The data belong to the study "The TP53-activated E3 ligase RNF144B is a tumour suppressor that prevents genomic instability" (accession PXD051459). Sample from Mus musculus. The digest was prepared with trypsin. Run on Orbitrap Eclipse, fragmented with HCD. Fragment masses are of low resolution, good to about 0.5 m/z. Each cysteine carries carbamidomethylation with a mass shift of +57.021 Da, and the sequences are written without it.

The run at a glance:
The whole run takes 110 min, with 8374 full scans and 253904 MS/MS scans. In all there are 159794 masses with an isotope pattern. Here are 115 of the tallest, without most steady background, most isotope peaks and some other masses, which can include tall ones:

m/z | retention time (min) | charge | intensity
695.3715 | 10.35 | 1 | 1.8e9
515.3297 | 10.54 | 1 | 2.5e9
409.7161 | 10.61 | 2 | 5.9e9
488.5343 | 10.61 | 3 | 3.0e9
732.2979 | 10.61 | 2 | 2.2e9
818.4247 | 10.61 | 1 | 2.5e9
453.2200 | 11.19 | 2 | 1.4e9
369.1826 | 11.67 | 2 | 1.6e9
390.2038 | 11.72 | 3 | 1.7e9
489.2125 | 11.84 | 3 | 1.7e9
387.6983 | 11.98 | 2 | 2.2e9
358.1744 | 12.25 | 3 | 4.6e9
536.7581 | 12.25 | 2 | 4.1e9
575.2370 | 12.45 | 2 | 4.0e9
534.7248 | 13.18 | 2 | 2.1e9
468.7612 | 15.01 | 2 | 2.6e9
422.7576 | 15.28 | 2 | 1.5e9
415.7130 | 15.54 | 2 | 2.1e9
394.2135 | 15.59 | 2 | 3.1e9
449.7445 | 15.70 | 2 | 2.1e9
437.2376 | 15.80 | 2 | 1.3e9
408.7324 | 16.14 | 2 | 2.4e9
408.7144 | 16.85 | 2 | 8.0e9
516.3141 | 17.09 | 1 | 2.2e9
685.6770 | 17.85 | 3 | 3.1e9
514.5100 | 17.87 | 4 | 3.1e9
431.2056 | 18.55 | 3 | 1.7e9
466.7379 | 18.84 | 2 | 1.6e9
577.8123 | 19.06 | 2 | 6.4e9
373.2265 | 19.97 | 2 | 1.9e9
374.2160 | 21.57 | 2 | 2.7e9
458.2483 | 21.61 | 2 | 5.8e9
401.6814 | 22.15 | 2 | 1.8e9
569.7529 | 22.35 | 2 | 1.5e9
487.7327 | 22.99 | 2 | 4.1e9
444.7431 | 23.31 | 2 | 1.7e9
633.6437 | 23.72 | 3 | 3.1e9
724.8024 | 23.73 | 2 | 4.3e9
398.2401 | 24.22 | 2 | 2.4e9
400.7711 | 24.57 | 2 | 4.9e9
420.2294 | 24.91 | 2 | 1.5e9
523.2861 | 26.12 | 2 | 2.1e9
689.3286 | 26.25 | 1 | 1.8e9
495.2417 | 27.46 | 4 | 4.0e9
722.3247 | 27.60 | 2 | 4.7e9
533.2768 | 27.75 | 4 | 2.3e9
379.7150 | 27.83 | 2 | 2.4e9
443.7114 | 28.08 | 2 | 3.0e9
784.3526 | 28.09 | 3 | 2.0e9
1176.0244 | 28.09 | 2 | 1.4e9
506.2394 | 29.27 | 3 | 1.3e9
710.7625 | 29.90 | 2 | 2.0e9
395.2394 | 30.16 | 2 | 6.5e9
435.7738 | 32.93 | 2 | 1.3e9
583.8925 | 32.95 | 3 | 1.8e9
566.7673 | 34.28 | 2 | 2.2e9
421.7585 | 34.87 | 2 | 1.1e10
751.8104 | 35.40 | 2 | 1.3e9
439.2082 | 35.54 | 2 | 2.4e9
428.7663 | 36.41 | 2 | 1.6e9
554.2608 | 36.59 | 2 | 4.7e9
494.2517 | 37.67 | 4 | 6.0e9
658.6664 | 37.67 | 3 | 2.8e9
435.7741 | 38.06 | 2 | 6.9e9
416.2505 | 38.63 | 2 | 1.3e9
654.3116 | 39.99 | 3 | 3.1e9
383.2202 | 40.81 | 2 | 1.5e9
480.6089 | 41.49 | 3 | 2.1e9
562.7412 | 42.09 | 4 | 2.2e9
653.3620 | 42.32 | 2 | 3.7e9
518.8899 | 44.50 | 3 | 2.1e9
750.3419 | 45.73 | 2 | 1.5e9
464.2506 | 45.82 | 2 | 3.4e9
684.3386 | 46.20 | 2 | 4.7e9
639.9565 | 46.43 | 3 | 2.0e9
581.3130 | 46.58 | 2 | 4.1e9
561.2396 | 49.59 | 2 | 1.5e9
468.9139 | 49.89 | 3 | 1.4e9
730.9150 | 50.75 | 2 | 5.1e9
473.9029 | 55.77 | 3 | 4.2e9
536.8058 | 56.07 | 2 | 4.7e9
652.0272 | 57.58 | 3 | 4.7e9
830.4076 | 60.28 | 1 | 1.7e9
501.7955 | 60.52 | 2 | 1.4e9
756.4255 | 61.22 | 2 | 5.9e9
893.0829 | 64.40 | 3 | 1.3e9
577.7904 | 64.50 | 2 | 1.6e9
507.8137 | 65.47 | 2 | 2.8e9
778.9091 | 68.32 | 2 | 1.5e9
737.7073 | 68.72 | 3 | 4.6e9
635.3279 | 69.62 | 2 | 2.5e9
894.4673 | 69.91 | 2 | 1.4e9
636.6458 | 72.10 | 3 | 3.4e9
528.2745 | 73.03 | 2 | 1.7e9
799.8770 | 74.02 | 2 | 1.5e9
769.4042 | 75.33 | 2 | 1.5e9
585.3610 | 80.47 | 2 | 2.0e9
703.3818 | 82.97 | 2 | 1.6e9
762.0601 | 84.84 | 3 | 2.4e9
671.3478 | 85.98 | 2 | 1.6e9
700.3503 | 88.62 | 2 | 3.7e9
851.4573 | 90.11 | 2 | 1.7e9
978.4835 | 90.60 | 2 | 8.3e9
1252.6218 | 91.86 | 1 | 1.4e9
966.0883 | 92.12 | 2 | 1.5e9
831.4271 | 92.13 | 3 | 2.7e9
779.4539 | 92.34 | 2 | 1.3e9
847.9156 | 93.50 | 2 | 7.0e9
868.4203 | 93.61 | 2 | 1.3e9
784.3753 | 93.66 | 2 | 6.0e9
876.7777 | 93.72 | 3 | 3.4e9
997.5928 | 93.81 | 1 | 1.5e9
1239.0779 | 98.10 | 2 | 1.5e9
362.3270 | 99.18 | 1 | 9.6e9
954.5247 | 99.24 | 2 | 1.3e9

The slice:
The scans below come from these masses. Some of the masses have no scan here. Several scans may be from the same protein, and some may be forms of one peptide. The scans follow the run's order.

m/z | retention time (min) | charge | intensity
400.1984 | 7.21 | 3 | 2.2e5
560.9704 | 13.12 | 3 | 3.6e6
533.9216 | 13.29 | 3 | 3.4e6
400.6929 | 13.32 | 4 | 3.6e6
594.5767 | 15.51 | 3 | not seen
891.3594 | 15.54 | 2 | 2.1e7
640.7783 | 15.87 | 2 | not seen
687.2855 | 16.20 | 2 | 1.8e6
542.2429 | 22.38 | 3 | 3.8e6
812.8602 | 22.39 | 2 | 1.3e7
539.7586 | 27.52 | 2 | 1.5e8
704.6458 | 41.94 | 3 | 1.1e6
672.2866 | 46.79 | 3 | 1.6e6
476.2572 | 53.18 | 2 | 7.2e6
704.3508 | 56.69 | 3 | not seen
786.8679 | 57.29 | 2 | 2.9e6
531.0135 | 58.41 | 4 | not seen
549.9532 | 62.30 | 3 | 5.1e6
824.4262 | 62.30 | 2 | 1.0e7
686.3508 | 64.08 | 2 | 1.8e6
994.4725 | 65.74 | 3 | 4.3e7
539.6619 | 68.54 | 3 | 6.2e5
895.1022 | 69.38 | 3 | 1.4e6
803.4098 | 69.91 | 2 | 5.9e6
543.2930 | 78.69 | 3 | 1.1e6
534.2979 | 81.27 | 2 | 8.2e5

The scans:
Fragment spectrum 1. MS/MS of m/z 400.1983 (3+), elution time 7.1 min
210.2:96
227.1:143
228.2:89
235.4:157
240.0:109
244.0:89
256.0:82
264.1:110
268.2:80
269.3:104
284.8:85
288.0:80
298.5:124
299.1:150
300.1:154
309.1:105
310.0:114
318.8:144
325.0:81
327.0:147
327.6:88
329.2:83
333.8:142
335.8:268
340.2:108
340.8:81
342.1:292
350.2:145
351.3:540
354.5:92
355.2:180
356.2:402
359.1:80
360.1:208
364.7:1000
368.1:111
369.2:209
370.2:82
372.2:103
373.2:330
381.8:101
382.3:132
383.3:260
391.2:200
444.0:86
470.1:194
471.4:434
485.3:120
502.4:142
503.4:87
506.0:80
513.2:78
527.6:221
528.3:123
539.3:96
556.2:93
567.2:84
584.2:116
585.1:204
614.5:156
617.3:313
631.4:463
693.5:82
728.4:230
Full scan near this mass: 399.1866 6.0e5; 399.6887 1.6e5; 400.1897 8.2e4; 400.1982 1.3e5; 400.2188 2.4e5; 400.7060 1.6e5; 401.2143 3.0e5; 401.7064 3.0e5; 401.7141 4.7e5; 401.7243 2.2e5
Rank 1: RAAGDGGSGPPEK
Chance of being right: 99%
Protein: E3 ubiquitin-protein ligase BRE1B (Rnf40, Q3U319)
Matched peaks: y3 = 373.2, y4 = 470.1, y6 = 614.5, y8 = 728.4, y8^2+ = 364.7, b3 = 299.1, b4 = 356.2, b5 = 471.4, b7 = 585.1

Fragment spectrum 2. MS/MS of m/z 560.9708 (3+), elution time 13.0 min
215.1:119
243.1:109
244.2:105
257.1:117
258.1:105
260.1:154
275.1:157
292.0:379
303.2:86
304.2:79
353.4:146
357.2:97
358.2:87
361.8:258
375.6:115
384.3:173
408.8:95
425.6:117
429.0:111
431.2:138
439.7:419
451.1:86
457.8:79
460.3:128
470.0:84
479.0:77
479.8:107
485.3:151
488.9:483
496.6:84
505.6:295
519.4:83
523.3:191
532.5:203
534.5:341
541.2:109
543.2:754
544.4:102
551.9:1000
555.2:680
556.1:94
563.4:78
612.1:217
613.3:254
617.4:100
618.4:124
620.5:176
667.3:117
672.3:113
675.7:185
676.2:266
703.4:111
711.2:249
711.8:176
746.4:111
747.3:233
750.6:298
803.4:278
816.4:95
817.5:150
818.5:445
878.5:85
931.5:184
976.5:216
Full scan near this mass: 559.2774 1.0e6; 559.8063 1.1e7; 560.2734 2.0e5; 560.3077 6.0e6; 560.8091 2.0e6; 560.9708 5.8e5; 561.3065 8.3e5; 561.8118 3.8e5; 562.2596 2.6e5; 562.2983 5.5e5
Rank 1: RTVQQHQMVNQALK
Chance of being right: 99%
Protein: BolA-like protein 3 (Bola3, Q8CEI1)
Matched peaks: y2 = 260.1, y6 = 672.3, y7 = 803.4, y8 = 931.5, y9^2+ = 534.5, b3 = 357.2, b4 = 485.3, b5 = 613.3, b6 = 750.6, b7 = 878.5, b7^2+ = 439.7, b10^2+ = 612.1, b12^2+ = 711.2, b4^2+ or y2-17 = 243.1

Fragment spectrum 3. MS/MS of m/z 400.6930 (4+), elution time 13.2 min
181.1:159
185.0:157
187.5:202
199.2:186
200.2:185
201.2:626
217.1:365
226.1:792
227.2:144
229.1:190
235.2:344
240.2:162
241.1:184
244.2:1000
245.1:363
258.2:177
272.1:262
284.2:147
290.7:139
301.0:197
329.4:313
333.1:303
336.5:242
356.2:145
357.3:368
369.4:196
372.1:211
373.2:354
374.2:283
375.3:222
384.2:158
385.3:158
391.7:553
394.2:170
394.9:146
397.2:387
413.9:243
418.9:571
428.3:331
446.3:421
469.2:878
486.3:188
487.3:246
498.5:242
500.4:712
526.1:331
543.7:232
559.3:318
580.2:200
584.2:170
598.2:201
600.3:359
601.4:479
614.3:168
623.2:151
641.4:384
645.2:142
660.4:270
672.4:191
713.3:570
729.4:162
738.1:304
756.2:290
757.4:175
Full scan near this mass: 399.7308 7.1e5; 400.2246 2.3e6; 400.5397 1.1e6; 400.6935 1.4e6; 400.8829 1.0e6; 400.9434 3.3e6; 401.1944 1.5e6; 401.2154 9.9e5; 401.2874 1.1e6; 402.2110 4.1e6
Rank 1: EEREDDIDEPKPK
Chance of being right: 99%
Protein: Cell division cycle and apoptosis regulator protein 1 (Ccar1, Q8CH18)
Matched peaks: y2 = 244.2, y3 = 372.1, y4 = 469.2, y5 = 598.2, y6 = 713.3, y6^2+ = 357.3, y7^2+ = 413.9, y2-18 = 226.1, b2-18 = 241.1

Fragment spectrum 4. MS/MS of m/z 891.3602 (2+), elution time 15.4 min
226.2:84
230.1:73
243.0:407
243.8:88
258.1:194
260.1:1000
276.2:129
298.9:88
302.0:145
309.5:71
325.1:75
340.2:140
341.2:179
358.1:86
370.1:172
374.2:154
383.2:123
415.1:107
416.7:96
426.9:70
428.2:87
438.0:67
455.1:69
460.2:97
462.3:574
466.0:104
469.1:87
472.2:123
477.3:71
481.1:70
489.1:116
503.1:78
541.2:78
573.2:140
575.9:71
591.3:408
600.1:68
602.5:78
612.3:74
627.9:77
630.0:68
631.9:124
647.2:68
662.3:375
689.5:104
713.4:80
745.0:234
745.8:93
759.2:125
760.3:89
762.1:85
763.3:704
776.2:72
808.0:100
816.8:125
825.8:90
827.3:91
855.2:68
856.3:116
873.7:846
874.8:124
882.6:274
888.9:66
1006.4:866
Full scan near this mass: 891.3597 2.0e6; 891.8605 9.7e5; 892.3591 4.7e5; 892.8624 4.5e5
Rank 1: MQNDSAENETAEGEEK
Chance of being right: 99%
Protein: Caldesmon 1 (Cald1, D3Z6I7)
Matched peaks: y2 = 276.2, y4 = 462.3, y5 = 591.3, y6 = 662.3, y7 = 763.3, y9 = 1006.4, y14^2+ = 762.1, y15^2+ = 825.8, b2 = 260.1, b3 = 374.2, b4 = 489.1, b6 = 647.2, b7 = 776.2, y2-18 = 258.1, b2-17 = 243.0, b4-17 = 472.2, b7-17 = 759.2, parent-18^2+ = 882.6

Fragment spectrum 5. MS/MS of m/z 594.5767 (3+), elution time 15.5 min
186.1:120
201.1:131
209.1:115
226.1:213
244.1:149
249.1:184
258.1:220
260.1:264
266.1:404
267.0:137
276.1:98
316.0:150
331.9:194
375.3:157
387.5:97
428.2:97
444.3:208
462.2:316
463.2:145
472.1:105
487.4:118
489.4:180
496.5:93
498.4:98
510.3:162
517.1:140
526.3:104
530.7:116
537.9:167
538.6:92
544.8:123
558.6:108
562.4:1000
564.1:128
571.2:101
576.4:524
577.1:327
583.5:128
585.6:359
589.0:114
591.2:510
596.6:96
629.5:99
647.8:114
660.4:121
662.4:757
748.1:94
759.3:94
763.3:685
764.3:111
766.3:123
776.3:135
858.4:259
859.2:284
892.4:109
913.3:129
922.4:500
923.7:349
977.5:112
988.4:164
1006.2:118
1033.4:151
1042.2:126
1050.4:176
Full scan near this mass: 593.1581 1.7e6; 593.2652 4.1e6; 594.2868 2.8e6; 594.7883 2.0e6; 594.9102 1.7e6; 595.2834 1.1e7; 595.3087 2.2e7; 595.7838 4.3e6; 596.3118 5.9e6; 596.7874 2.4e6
Same neutral mass as scan 4, at another charge and at about the same time. Recurring here: that scan's b2, b7, y2, y4, y5, y6 and y7.
Rank 1: MQNDSAENETAEGEEK
Chance of being right: 99%
Protein: Caldesmon 1 (Cald1, D3Z6I7)
Matched peaks: y2 = 276.1, y4 = 462.2, y5 = 591.2, y6 = 662.4, y6^2+ = 331.9, y7 = 763.3, y8 = 892.4, b2 = 260.1, b5 = 576.4, b7 = 776.3, b9^2+ = 510.3, y4-18 = 444.3, b4-17 = 472.1, b7-17 = 759.3, y7 iso1 = 764.3

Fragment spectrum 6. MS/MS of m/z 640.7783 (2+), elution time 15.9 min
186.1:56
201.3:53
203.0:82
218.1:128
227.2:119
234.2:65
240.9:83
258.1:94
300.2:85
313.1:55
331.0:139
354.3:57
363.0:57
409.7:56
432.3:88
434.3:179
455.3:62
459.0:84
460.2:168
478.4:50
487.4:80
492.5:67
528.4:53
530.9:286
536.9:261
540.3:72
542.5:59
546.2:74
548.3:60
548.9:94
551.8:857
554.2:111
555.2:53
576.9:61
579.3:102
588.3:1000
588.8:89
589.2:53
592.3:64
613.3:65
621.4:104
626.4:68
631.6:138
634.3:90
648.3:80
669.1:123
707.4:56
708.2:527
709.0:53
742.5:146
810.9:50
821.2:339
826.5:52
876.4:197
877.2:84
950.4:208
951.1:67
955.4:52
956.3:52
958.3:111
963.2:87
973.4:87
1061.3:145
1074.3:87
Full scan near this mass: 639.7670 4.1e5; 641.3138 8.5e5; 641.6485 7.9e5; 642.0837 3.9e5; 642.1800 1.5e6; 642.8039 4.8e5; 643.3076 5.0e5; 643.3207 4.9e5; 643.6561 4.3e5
Rank 1: SDQELSEEESK
Chance of being right: 99%
Protein: Sacsin (Sacs, Q9JLC8)
Matched peaks: y2 = 234.2, y3 = 363.0, y5 = 621.4, y6 = 708.2, y7 = 821.2, y8 = 950.4, b2 = 203.0, b3 = 331.0, b4 = 460.2, y9-17 = 1061.3, y10-18^2+ = 588.3, b3-18 = 313.1, parent-18^2+ = 631.6, y6 iso1 = 709.0

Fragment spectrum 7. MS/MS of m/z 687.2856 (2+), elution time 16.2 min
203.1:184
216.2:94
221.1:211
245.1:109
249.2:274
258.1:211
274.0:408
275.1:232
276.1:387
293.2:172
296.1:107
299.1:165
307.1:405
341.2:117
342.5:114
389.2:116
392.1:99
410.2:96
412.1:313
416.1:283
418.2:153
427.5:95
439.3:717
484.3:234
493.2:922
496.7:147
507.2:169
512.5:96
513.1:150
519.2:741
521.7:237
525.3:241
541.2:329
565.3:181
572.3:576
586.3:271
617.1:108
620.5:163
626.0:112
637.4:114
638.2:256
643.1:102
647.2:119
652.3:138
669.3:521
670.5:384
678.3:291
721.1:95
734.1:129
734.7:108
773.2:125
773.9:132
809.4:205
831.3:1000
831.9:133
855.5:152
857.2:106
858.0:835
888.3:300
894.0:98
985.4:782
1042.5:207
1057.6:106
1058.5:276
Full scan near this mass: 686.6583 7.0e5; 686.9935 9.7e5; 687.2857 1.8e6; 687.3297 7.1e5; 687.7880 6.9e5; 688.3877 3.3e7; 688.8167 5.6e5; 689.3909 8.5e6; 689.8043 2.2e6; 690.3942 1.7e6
Rank 1: EDSGPGPGGTPDCK
Chance of being right: 99%
Protein: E3 ubiquitin-protein ligase BRE1B (Rnf40, Q3U319)
Matched peaks: y2 = 307.1, y4 = 519.2, y7 = 734.1, y8 = 831.3, y8^2+ = 416.1, y9 = 888.3, y10 = 985.4, y10^2+ = 493.2, y11 = 1042.5, y11^2+ = 521.7, y12^2+ = 565.3, b2 = 245.1, b4 = 389.2, parent-18^2+ = 678.3

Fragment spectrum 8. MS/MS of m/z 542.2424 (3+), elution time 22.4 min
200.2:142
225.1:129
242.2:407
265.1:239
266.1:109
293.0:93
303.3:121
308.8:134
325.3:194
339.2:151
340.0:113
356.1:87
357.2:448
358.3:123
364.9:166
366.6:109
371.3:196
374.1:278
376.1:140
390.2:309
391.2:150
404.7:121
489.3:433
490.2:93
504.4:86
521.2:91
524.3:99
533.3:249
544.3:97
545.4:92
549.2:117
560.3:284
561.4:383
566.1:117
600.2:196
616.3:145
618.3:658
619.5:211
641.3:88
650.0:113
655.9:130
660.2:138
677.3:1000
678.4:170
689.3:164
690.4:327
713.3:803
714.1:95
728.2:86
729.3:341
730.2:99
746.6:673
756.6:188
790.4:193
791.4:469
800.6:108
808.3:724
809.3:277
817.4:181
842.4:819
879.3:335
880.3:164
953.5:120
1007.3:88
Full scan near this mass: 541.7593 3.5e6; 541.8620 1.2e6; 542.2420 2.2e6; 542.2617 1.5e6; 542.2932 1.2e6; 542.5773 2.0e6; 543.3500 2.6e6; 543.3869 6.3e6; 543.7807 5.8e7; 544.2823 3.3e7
Rank 1: [-17.0265]-QSVNHQMAQEDAQR
Chance of being right: 99%
Protein: Annexin A7 (Anxa7, Q07076)
Matched peaks: y2 = 303.3, y3 = 374.1, y4 = 489.3, y5 = 618.3, y6 = 746.6, y7 = 817.4, b5 = 549.2, b6 = 677.3, b6^2+ = 339.2, b7 = 808.3, b7^2+ = 404.7, b8 = 879.3, b9 = 1007.3, b9^2+ = 504.4, y3-18 = 356.1, b6-17 = 660.2, y4 iso1 = 490.2, y5 iso1 = 619.5, b6 iso1 = 678.4, b7 iso1 = 809.3, b8 iso1 = 880.3

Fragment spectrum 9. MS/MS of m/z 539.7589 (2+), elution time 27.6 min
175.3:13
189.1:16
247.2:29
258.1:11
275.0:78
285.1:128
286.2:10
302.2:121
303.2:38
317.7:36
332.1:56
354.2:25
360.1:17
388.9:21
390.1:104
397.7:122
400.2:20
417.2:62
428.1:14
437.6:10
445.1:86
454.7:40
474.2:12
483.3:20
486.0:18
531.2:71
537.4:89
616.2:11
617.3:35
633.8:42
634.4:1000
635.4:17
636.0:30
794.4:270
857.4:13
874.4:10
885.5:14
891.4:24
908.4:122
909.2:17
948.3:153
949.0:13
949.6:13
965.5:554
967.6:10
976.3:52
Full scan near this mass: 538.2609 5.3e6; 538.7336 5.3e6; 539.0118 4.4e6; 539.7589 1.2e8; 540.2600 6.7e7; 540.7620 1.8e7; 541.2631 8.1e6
Rank 1: IGNCPFSQR
Chance of being right: 99%
Protein: Chloride intracellular channel protein 1 (Clic1, Q9Z1Q5) (or a close relative)
Matched peaks: y3 = 390.1, y4 = 537.4, y5 = 634.4, y5^2+ = 317.7, y6 = 794.4, y6^2+ = 397.7, y7 = 908.4, y7^2+ = 454.7, y8 = 965.5, b3 = 285.1, b4 = 445.1, y5-17 = 617.3, y7-17 = 891.4, y8-17 = 948.3, a4 = 417.2, y5 iso1 = 635.4, y7 iso1 = 909.2

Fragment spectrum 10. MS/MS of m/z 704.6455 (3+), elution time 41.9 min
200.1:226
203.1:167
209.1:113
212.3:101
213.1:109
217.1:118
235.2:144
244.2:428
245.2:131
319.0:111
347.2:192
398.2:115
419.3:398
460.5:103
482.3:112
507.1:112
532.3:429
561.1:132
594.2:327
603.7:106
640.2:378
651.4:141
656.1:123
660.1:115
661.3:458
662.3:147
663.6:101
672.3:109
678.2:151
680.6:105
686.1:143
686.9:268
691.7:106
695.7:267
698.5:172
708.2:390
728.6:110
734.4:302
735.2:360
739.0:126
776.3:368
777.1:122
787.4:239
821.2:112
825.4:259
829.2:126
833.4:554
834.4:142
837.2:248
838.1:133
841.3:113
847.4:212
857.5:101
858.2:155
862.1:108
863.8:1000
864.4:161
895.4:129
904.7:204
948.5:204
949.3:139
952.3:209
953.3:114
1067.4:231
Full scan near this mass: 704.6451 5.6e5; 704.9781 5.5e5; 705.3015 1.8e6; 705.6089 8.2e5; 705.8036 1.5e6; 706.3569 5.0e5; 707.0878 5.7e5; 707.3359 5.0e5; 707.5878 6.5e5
Rank 1: RYVLEDGPDDDENSCSLK
Chance of being right: 99%
Protein: Tubulin-specific chaperone E (Tbce, Q8CIV8)
Matched peaks: y3 = 347.2, y4 = 507.1, y5 = 594.2, y6 = 708.2, y7 = 837.2, y8 = 952.3, y9 = 1067.4, y11^2+ = 640.2, y15^2+ = 847.4, b4 = 532.3, b5 = 661.3, b6 = 776.3, b7 = 833.4, b3 or y7^2+ = 419.3, b5 iso1 = 662.3, b7 iso1 = 834.4, y7 iso1 = 838.1, y8 iso1 = 953.3

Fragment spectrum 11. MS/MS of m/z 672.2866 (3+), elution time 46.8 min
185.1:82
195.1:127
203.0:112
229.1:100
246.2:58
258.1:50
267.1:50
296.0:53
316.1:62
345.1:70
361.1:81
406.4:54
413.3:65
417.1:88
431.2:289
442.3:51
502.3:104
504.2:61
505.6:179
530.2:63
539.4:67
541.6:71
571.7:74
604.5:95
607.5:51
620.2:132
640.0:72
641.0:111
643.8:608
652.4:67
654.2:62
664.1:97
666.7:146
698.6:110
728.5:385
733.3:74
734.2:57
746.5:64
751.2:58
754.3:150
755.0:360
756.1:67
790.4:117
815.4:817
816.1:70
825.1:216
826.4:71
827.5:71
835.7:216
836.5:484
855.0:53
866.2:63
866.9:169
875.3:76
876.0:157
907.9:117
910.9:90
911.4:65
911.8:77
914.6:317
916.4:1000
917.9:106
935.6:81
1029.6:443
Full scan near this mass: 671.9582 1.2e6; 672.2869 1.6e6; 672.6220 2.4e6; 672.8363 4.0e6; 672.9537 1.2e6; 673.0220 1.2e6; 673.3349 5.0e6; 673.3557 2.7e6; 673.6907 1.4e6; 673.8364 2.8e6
Rank 1: SPCYIDRDCDLDVACR
Chance of being right: 90%
Protein: Aldehyde dehydrogenase family 3 member A2 (Aldh3a2, P47740)
Matched peaks: y3 = 406.4, y5 = 620.2, y6 = 733.3, y12^2+ = 754.3, y13^2+ = 835.7, y14^2+ = 916.4, b2 = 185.1, b3 = 345.1, b8^2+ = 504.2, b11^2+ = 698.6, b7-17 = 875.3

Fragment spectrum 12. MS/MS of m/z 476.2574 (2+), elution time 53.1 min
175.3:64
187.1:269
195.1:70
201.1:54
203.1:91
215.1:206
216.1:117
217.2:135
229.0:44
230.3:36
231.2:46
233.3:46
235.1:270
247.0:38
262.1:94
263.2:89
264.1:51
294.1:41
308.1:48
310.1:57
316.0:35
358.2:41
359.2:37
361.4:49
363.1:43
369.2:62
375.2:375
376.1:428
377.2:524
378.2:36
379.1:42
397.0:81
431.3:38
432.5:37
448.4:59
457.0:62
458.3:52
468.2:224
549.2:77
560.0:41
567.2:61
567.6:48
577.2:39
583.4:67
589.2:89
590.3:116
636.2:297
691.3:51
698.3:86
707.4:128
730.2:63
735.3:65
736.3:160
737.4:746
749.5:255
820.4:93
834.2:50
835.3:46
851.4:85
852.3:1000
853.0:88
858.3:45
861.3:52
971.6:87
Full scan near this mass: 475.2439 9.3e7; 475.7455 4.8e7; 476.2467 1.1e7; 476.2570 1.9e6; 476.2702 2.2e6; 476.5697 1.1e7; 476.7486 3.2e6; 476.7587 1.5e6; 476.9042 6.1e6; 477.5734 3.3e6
Rank 1: unidentified

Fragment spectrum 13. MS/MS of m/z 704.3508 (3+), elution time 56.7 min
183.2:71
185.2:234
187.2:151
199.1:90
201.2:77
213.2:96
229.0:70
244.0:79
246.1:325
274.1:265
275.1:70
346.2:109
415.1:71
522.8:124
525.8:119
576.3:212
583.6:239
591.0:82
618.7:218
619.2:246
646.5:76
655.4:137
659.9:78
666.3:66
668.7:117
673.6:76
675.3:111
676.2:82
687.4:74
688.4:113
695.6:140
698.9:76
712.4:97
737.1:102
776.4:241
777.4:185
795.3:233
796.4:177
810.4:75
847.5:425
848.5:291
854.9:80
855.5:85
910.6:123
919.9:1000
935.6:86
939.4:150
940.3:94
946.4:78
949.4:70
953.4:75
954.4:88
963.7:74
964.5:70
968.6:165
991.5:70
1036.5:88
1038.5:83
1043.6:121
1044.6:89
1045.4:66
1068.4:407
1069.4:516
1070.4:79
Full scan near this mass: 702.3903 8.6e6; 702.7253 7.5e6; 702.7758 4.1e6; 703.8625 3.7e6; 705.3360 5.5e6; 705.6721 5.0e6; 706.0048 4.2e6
Rank 1: SWEERPPADPVATVTEGAAK
Chance of being right: 99%
Protein: tRNA (guanine(26)-N(2))-dimethyltransferase (Trmt1, Q3TX08)
Matched peaks: y4 = 346.2, y6 = 576.3, y7 = 675.3, y8 = 776.4, y9 = 847.5, y10 = 946.4, y11 = 1043.6, y15^2+ = 712.4, y17^2+ = 854.9, y18^2+ = 919.9, b2 = 274.1, b5 = 688.4, b8 = 953.4, b9 = 1068.4, y2-17 = 201.2, y18-18^2+ = 910.6, a2 = 246.1, y9 iso1 = 848.5, y11 iso1 = 1044.6

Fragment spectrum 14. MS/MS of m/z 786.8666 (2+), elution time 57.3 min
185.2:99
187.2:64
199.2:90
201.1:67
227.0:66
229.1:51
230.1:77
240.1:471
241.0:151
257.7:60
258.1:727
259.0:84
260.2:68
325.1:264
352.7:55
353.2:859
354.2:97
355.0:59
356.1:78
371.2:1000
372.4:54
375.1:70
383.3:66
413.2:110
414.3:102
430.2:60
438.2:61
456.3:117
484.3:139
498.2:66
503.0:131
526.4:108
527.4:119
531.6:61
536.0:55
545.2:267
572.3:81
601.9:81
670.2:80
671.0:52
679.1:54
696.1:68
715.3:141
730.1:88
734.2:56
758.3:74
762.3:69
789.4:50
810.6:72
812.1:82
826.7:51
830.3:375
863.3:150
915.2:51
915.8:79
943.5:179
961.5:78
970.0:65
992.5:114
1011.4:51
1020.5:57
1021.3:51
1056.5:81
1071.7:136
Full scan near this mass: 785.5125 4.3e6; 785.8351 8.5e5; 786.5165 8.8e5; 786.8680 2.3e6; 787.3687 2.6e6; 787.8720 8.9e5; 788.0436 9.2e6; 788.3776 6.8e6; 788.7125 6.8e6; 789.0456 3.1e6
Rank 1: EQLLPEEEDDDLK
Chance of being right: 99%
Protein: Leucine-rich repeat and calponin homology domain-containing protein 2 (Lrch2, Q3UMG5)
Matched peaks: y2 = 260.2, y3 = 375.1, y7 = 863.3, y8 = 992.5, y9^2+ = 545.2, y10^2+ = 601.9, b2 = 258.1, b3 = 371.2, b4 = 484.3, b2-18 = 240.1, b3-18 = 353.2, a2 = 230.1, a4 = 456.3, b3 iso1 = 372.4

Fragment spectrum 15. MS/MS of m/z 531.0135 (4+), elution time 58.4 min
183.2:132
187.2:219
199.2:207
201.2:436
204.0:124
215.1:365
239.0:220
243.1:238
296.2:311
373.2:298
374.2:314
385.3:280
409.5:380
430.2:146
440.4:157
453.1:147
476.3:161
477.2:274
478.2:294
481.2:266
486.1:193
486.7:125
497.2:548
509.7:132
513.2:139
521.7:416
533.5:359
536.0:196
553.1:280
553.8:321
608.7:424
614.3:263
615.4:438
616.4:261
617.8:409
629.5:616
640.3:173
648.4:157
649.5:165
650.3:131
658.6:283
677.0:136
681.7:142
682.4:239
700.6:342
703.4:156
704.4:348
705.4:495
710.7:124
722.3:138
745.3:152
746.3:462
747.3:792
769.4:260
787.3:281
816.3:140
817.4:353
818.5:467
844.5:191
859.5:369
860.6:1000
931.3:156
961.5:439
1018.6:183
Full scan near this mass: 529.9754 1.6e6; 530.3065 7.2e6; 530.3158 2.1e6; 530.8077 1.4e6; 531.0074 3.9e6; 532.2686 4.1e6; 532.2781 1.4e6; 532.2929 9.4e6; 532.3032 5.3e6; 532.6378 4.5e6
Rank 1: ACGSIEELTSDHISMVIQK selected as M+3
Chance of being right: 99%
Protein: Sacsin (Sacs, Q9JLC8)
Matched peaks: y6 = 705.4, y7 = 818.5, y9^2+ = 536.0, b7 = 747.3, b9 = 961.5, b9^2+ = 481.2, b15^2+ = 816.3, a2 = 204.0

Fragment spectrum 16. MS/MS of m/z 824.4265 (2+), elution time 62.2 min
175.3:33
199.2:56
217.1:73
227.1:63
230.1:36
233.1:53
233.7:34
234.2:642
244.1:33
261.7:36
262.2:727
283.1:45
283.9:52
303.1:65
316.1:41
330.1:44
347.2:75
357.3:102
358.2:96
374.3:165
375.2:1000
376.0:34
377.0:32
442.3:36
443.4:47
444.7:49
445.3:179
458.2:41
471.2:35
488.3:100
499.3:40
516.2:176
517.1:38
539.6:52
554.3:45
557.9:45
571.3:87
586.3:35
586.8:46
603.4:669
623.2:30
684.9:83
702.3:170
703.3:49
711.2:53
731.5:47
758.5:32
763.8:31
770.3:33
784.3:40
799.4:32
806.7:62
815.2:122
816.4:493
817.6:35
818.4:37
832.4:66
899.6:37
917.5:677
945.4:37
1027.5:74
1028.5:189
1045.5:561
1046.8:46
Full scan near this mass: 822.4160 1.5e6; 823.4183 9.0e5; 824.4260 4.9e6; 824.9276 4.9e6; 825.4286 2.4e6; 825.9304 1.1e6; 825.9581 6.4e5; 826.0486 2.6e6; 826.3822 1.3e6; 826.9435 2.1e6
Rank 1: NFILDQTNVSAAAQR
Chance of being right: 99%
Protein: Heterogeneous nuclear ribonucleoprotein U (Hnrnpu, Q8VEK3)
Matched peaks: y2 = 303.1, y3 = 374.3, y4 = 445.3, y5 = 516.2, y7 = 702.3, y8 = 816.4, y9 = 917.5, y10 = 1045.5, b2 = 262.2, b3 = 375.2, b4 = 488.3, b6 = 731.5, b7 = 832.4, y5-17 = 499.3, y8-17 = 799.4, y9-18 = 899.6, y13-18^2+ = 684.9, b2-18 = 244.1, b4-17 = 471.2, a2 = 234.2, a3 = 347.2, b3-18 or y3-17 = 357.3, y6 or b5 = 603.4, b9-17 or y10-17 = 1028.5, b3 iso1 = 376.0, y5 iso1 = 517.1, y8 iso1 = 817.6

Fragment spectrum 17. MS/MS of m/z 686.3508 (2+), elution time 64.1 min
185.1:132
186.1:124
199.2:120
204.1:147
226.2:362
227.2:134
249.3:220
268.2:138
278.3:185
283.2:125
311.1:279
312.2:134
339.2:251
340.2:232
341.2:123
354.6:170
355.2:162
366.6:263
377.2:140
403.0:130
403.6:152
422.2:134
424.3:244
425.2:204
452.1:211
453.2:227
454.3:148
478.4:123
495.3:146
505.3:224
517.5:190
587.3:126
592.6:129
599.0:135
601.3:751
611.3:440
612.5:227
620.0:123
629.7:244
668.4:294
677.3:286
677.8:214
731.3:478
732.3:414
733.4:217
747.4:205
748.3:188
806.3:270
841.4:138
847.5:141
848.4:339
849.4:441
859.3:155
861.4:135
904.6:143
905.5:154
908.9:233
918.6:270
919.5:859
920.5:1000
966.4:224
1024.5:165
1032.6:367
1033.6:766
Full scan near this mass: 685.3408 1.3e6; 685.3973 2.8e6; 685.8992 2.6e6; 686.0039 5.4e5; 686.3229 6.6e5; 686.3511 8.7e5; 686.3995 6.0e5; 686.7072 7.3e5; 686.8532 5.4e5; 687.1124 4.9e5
Rank 1: PQGGILADDMGLGK
Chance of being right: 99%
Protein: Transcription termination factor 2 (Ttf2, Q5NC05)
Matched peaks: y2 = 204.1, y5 = 505.3, y8 = 806.3, y9 = 919.5, y10 = 1032.6, b2 = 226.2, b3 = 283.2, b5 = 453.2, b9-18 = 849.4, parent-18^2+ = 677.3

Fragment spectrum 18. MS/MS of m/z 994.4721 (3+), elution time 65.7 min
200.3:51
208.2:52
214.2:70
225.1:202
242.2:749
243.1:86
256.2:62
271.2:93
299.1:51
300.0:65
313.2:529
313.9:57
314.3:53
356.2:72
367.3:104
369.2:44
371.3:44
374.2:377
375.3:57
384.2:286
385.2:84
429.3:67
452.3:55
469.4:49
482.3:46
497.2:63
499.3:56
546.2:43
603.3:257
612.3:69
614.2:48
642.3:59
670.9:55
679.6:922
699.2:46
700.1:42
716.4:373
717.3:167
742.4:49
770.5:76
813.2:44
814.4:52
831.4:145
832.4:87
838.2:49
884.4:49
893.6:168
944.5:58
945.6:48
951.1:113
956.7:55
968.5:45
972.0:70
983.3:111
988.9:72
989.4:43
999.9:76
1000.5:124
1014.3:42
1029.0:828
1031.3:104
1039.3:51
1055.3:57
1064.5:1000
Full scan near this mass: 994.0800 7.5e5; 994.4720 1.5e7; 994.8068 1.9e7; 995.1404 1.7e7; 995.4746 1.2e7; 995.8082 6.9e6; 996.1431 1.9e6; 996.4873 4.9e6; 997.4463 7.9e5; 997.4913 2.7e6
Rank 1: LQAALDNEAGGRPAMEPGN[+0.9840]GSLDLGGDAAGR
Chance of being right: 40%
Protein: Heterogeneous nuclear ribonucleoprotein U (Hnrnpu, Q8VEK3), if the peptide is right
Matched peaks: y4 = 374.2, y6 = 546.2, y7 = 603.3, y8 = 716.4, y9 = 831.4, y10 = 944.5, y15^2+ = 679.6, y19^2+ = 893.6, y21^2+ = 999.9, y23^2+ = 1064.5, b2 = 242.2, b3 = 313.2, b4 = 384.2, b5 = 497.2, b6 = 612.3, y9-17 = 814.4, b2-17 = 225.1, b4-17 = 367.3, y30-18^3+ or y30-17^3+ = 951.1, y4 iso1 = 375.3, b4 iso1 = 385.2, y8 iso1 = 717.3, y9 iso1 = 832.4

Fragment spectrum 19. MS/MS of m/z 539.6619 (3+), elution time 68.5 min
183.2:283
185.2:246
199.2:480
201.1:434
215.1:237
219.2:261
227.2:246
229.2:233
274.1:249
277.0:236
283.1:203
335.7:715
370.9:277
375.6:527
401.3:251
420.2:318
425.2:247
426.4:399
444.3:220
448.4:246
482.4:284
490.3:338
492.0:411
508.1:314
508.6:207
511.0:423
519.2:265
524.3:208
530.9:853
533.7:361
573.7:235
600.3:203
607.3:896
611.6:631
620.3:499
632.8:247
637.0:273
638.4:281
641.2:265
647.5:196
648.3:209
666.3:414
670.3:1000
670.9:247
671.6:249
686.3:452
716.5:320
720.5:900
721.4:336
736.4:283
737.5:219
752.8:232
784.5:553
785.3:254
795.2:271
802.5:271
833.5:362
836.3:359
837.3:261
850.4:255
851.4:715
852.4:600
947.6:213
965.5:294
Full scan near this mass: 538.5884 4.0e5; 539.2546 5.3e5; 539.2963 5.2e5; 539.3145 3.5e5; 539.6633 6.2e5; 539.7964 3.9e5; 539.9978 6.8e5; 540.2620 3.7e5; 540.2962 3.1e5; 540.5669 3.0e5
Rank 1: SVAHLVILNPEVVVK
Chance of being right: 99%
Protein: Gem (Nuclear organelle) associated protein 4 (Gemin4, Q6P6L6)
Matched peaks: y4 = 444.3, y6 = 670.3, y6^2+ = 335.7, y7 = 784.5, b5 = 508.1, b6 = 607.3, b7 = 720.5, b8 = 833.5, b9 = 947.6, b12^2+ = 637.0, b13^2+ = 686.3, b14^2+ = 736.4, y2-17 = 229.2, parent-18^3+ = 533.7, b7 iso1 = 721.4, y7 iso1 = 785.3

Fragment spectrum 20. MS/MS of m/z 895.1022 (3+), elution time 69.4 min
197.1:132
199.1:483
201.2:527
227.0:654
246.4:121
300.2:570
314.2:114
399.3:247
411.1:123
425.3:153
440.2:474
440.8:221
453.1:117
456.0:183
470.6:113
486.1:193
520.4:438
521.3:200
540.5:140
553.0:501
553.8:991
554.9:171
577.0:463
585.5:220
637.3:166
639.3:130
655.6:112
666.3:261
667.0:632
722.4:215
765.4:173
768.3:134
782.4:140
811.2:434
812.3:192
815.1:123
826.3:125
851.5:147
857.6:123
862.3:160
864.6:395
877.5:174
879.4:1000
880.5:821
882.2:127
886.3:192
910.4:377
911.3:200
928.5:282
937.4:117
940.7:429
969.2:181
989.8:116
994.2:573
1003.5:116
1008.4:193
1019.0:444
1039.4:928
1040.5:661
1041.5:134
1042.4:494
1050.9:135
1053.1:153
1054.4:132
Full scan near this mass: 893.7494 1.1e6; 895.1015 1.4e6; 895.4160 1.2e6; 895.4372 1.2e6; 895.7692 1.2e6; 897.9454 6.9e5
Rank 1: VPVCEPEVELAEPEPEPELEHVR
Chance of being right: 99%
Protein: G2/mitotic-specific cyclin-B1 (Ccnb1, P24860)
Matched peaks: y3 = 411.1, y4 = 540.5, y6 = 782.4, y7 = 879.4, y7^2+ = 440.2, y8 = 1008.4, y11^2+ = 666.3, y16^2+ = 937.4, b2 = 197.1, b4 = 456.0, b7 = 811.2, b8 = 910.4, b9 = 1039.4, y6-17 = 765.4, y22^3+ or y7-17 = 862.3, b7 iso1 = 812.3, b8 iso1 = 911.3, b9 iso1 = 1040.5

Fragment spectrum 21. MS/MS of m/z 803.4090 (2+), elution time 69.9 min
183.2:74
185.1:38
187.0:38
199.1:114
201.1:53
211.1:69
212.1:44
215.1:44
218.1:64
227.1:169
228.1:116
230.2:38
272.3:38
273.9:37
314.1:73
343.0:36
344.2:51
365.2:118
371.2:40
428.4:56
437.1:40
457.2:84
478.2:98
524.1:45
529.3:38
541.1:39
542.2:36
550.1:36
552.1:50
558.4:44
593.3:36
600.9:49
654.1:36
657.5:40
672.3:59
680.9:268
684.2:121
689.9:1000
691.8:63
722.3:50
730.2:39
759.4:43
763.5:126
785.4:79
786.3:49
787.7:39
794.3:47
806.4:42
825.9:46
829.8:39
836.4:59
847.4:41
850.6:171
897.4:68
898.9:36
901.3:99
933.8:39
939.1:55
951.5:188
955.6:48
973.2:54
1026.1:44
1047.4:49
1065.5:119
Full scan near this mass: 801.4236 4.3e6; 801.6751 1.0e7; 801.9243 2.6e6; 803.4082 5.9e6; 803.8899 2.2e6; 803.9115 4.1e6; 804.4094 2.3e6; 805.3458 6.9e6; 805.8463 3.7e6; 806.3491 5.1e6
Rank 1: LNPESNTSGLDIFAK
Chance of being right: 99%
Protein: Chloride intracellular channel protein 1 (Clic1, Q9Z1Q5)
Matched peaks: y2 = 218.1, y3 = 365.2, y4 = 478.2, y5 = 593.3, y7 = 763.5, y8 = 850.6, y9 = 951.5, y10 = 1065.5, y13^2+ = 689.9, b2 = 228.1, y2-17 = 201.1, y10-18 = 1047.4, y13-18^2+ = 680.9, b2-17 = 211.1, b4-17 = 437.1, b5-17 = 524.1

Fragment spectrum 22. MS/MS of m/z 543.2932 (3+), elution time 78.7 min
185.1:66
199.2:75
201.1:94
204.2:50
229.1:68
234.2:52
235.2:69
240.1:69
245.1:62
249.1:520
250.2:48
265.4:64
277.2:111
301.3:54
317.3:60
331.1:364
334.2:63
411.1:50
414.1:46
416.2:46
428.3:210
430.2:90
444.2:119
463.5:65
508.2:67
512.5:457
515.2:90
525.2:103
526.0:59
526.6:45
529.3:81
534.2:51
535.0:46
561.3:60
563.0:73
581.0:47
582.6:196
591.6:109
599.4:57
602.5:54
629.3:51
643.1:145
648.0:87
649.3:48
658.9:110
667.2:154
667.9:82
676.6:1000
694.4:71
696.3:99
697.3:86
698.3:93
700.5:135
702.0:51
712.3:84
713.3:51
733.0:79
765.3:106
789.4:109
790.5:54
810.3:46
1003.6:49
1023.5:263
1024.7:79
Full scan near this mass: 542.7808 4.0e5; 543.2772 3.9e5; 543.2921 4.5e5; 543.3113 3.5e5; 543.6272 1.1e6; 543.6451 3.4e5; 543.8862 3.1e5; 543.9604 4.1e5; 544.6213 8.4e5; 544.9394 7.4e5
Rank 1: YLGLGTPHLDLCLR
Chance of being right: 99%
Protein: Protein FAM83D (Fam83d, Q9D7I8)
Matched peaks: y4 = 561.3, y6 = 789.4, y8 = 1023.5, y8^2+ = 512.5, y9^2+ = 563.0, y10^2+ = 591.6, y11^2+ = 648.0, y13^2+ = 733.0, b2 = 277.2, b3 = 334.2, a2 = 249.1, y12^2+ or y5 = 676.6, y6 iso1 = 790.5, y8 iso1 = 1024.7

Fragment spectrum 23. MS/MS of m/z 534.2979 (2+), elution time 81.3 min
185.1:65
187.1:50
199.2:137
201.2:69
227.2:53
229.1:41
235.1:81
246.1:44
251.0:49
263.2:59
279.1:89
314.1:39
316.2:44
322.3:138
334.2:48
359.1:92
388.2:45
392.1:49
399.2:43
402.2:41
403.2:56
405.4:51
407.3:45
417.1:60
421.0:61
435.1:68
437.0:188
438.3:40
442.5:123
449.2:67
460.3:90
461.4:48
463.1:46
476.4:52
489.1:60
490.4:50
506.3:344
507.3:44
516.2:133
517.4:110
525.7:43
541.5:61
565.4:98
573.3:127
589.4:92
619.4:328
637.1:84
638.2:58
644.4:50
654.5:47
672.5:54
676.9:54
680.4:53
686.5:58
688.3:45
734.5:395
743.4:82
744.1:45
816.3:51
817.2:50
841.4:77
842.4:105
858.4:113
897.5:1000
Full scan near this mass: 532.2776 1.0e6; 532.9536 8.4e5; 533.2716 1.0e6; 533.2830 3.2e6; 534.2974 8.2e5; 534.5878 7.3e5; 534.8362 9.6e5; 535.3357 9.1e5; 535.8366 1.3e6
Rank 1: AVYDIFLAR
Chance of being right: 99%
Protein: Transcription termination factor 2 (Ttf2, Q5NC05)
Matched peaks: y3 = 359.1, y4 = 506.3, y5 = 619.4, y6 = 734.5, y7 = 897.5, b3 = 334.2, b4 = 449.2, y2-17 = 229.1, b3-18 = 316.2, y4 iso1 = 507.3

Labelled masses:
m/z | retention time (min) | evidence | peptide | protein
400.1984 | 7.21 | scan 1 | RAAGDGGSGPPEK | Rnf40
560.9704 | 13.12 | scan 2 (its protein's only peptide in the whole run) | RTVQQHQMVNQALK | Bola3 (rests on one peptide)
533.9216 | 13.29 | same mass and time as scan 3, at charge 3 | EEREDDIDEPKPK | Ccar1
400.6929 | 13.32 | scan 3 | EEREDDIDEPKPK | Ccar1
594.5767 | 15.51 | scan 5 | MQNDSAENETAEGEEK | Cald1
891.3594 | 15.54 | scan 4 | MQNDSAENETAEGEEK | Cald1
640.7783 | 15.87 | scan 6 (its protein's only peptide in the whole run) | SDQELSEEESK | Sacs (rests on one peptide)
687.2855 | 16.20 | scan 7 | EDSGPGPGGTPDCK | Rnf40
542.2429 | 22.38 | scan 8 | [-17.0265]-QSVNHQMAQEDAQR | Anxa7
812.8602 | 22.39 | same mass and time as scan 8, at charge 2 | [-17.0265]-QSVNHQMAQEDAQR | Anxa7
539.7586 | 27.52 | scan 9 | IGNCPFSQR | Clic1 (or a close relative)
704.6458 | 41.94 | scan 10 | RYVLEDGPDDDENSCSLK | Tbce
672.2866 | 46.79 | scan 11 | SPCYIDRDCDLDVACR | Aldh3a2
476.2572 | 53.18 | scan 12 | unassigned | -
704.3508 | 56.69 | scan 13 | SWEERPPADPVATVTEGAAK | Trmt1
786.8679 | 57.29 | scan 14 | EQLLPEEEDDDLK | Lrch2
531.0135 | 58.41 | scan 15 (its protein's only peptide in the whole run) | ACGSIEELTSDHISMVIQK selected as M+3 | Sacs (rests on one peptide)
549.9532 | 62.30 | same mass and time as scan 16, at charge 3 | NFILDQTNVSAAAQR | Hnrnpu
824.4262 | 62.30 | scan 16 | NFILDQTNVSAAAQR | Hnrnpu
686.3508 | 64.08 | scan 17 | PQGGILADDMGLGK | Ttf2
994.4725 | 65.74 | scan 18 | LQAALDNEAGGRPAMEPGN[+0.9840]GSLDLGGDAAGR (only a guess) | Hnrnpu, if the peptide is right
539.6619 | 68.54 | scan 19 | SVAHLVILNPEVVVK | Gemin4
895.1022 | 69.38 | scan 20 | VPVCEPEVELAEPEPEPELEHVR | Ccnb1
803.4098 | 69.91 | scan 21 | LNPESNTSGLDIFAK | Clic1
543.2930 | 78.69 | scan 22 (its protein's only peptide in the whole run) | YLGLGTPHLDLCLR | Fam83d (rests on one peptide)
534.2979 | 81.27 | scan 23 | AVYDIFLAR | Ttf2

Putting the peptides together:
- Scans 1 and 7: 2 peptides of E3 ubiquitin-protein ligase BRE1B (Rnf40, Q3U319). These scans cover residues 8-20 and 548-561 of its 1001 residues.
- Scans 6 and 15: 2 peptides of Sacsin (Sacs, Q9JLC8). These scans cover residues 1322-1340 and 1345-1355 of its 4582 residues.
- Scans 9 and 21: 2 peptides of Chloride intracellular channel protein 1 (Clic1, Q9Z1Q5). These scans cover residues 21-29 and 99-113 of its 241 residues. 1 of the peptides could also come from a close relative.
- Scans 17 and 23: 2 peptides of Transcription termination factor 2 (Ttf2, Q5NC05). These scans cover residues 565-578 and 829-837 of its 1138 residues.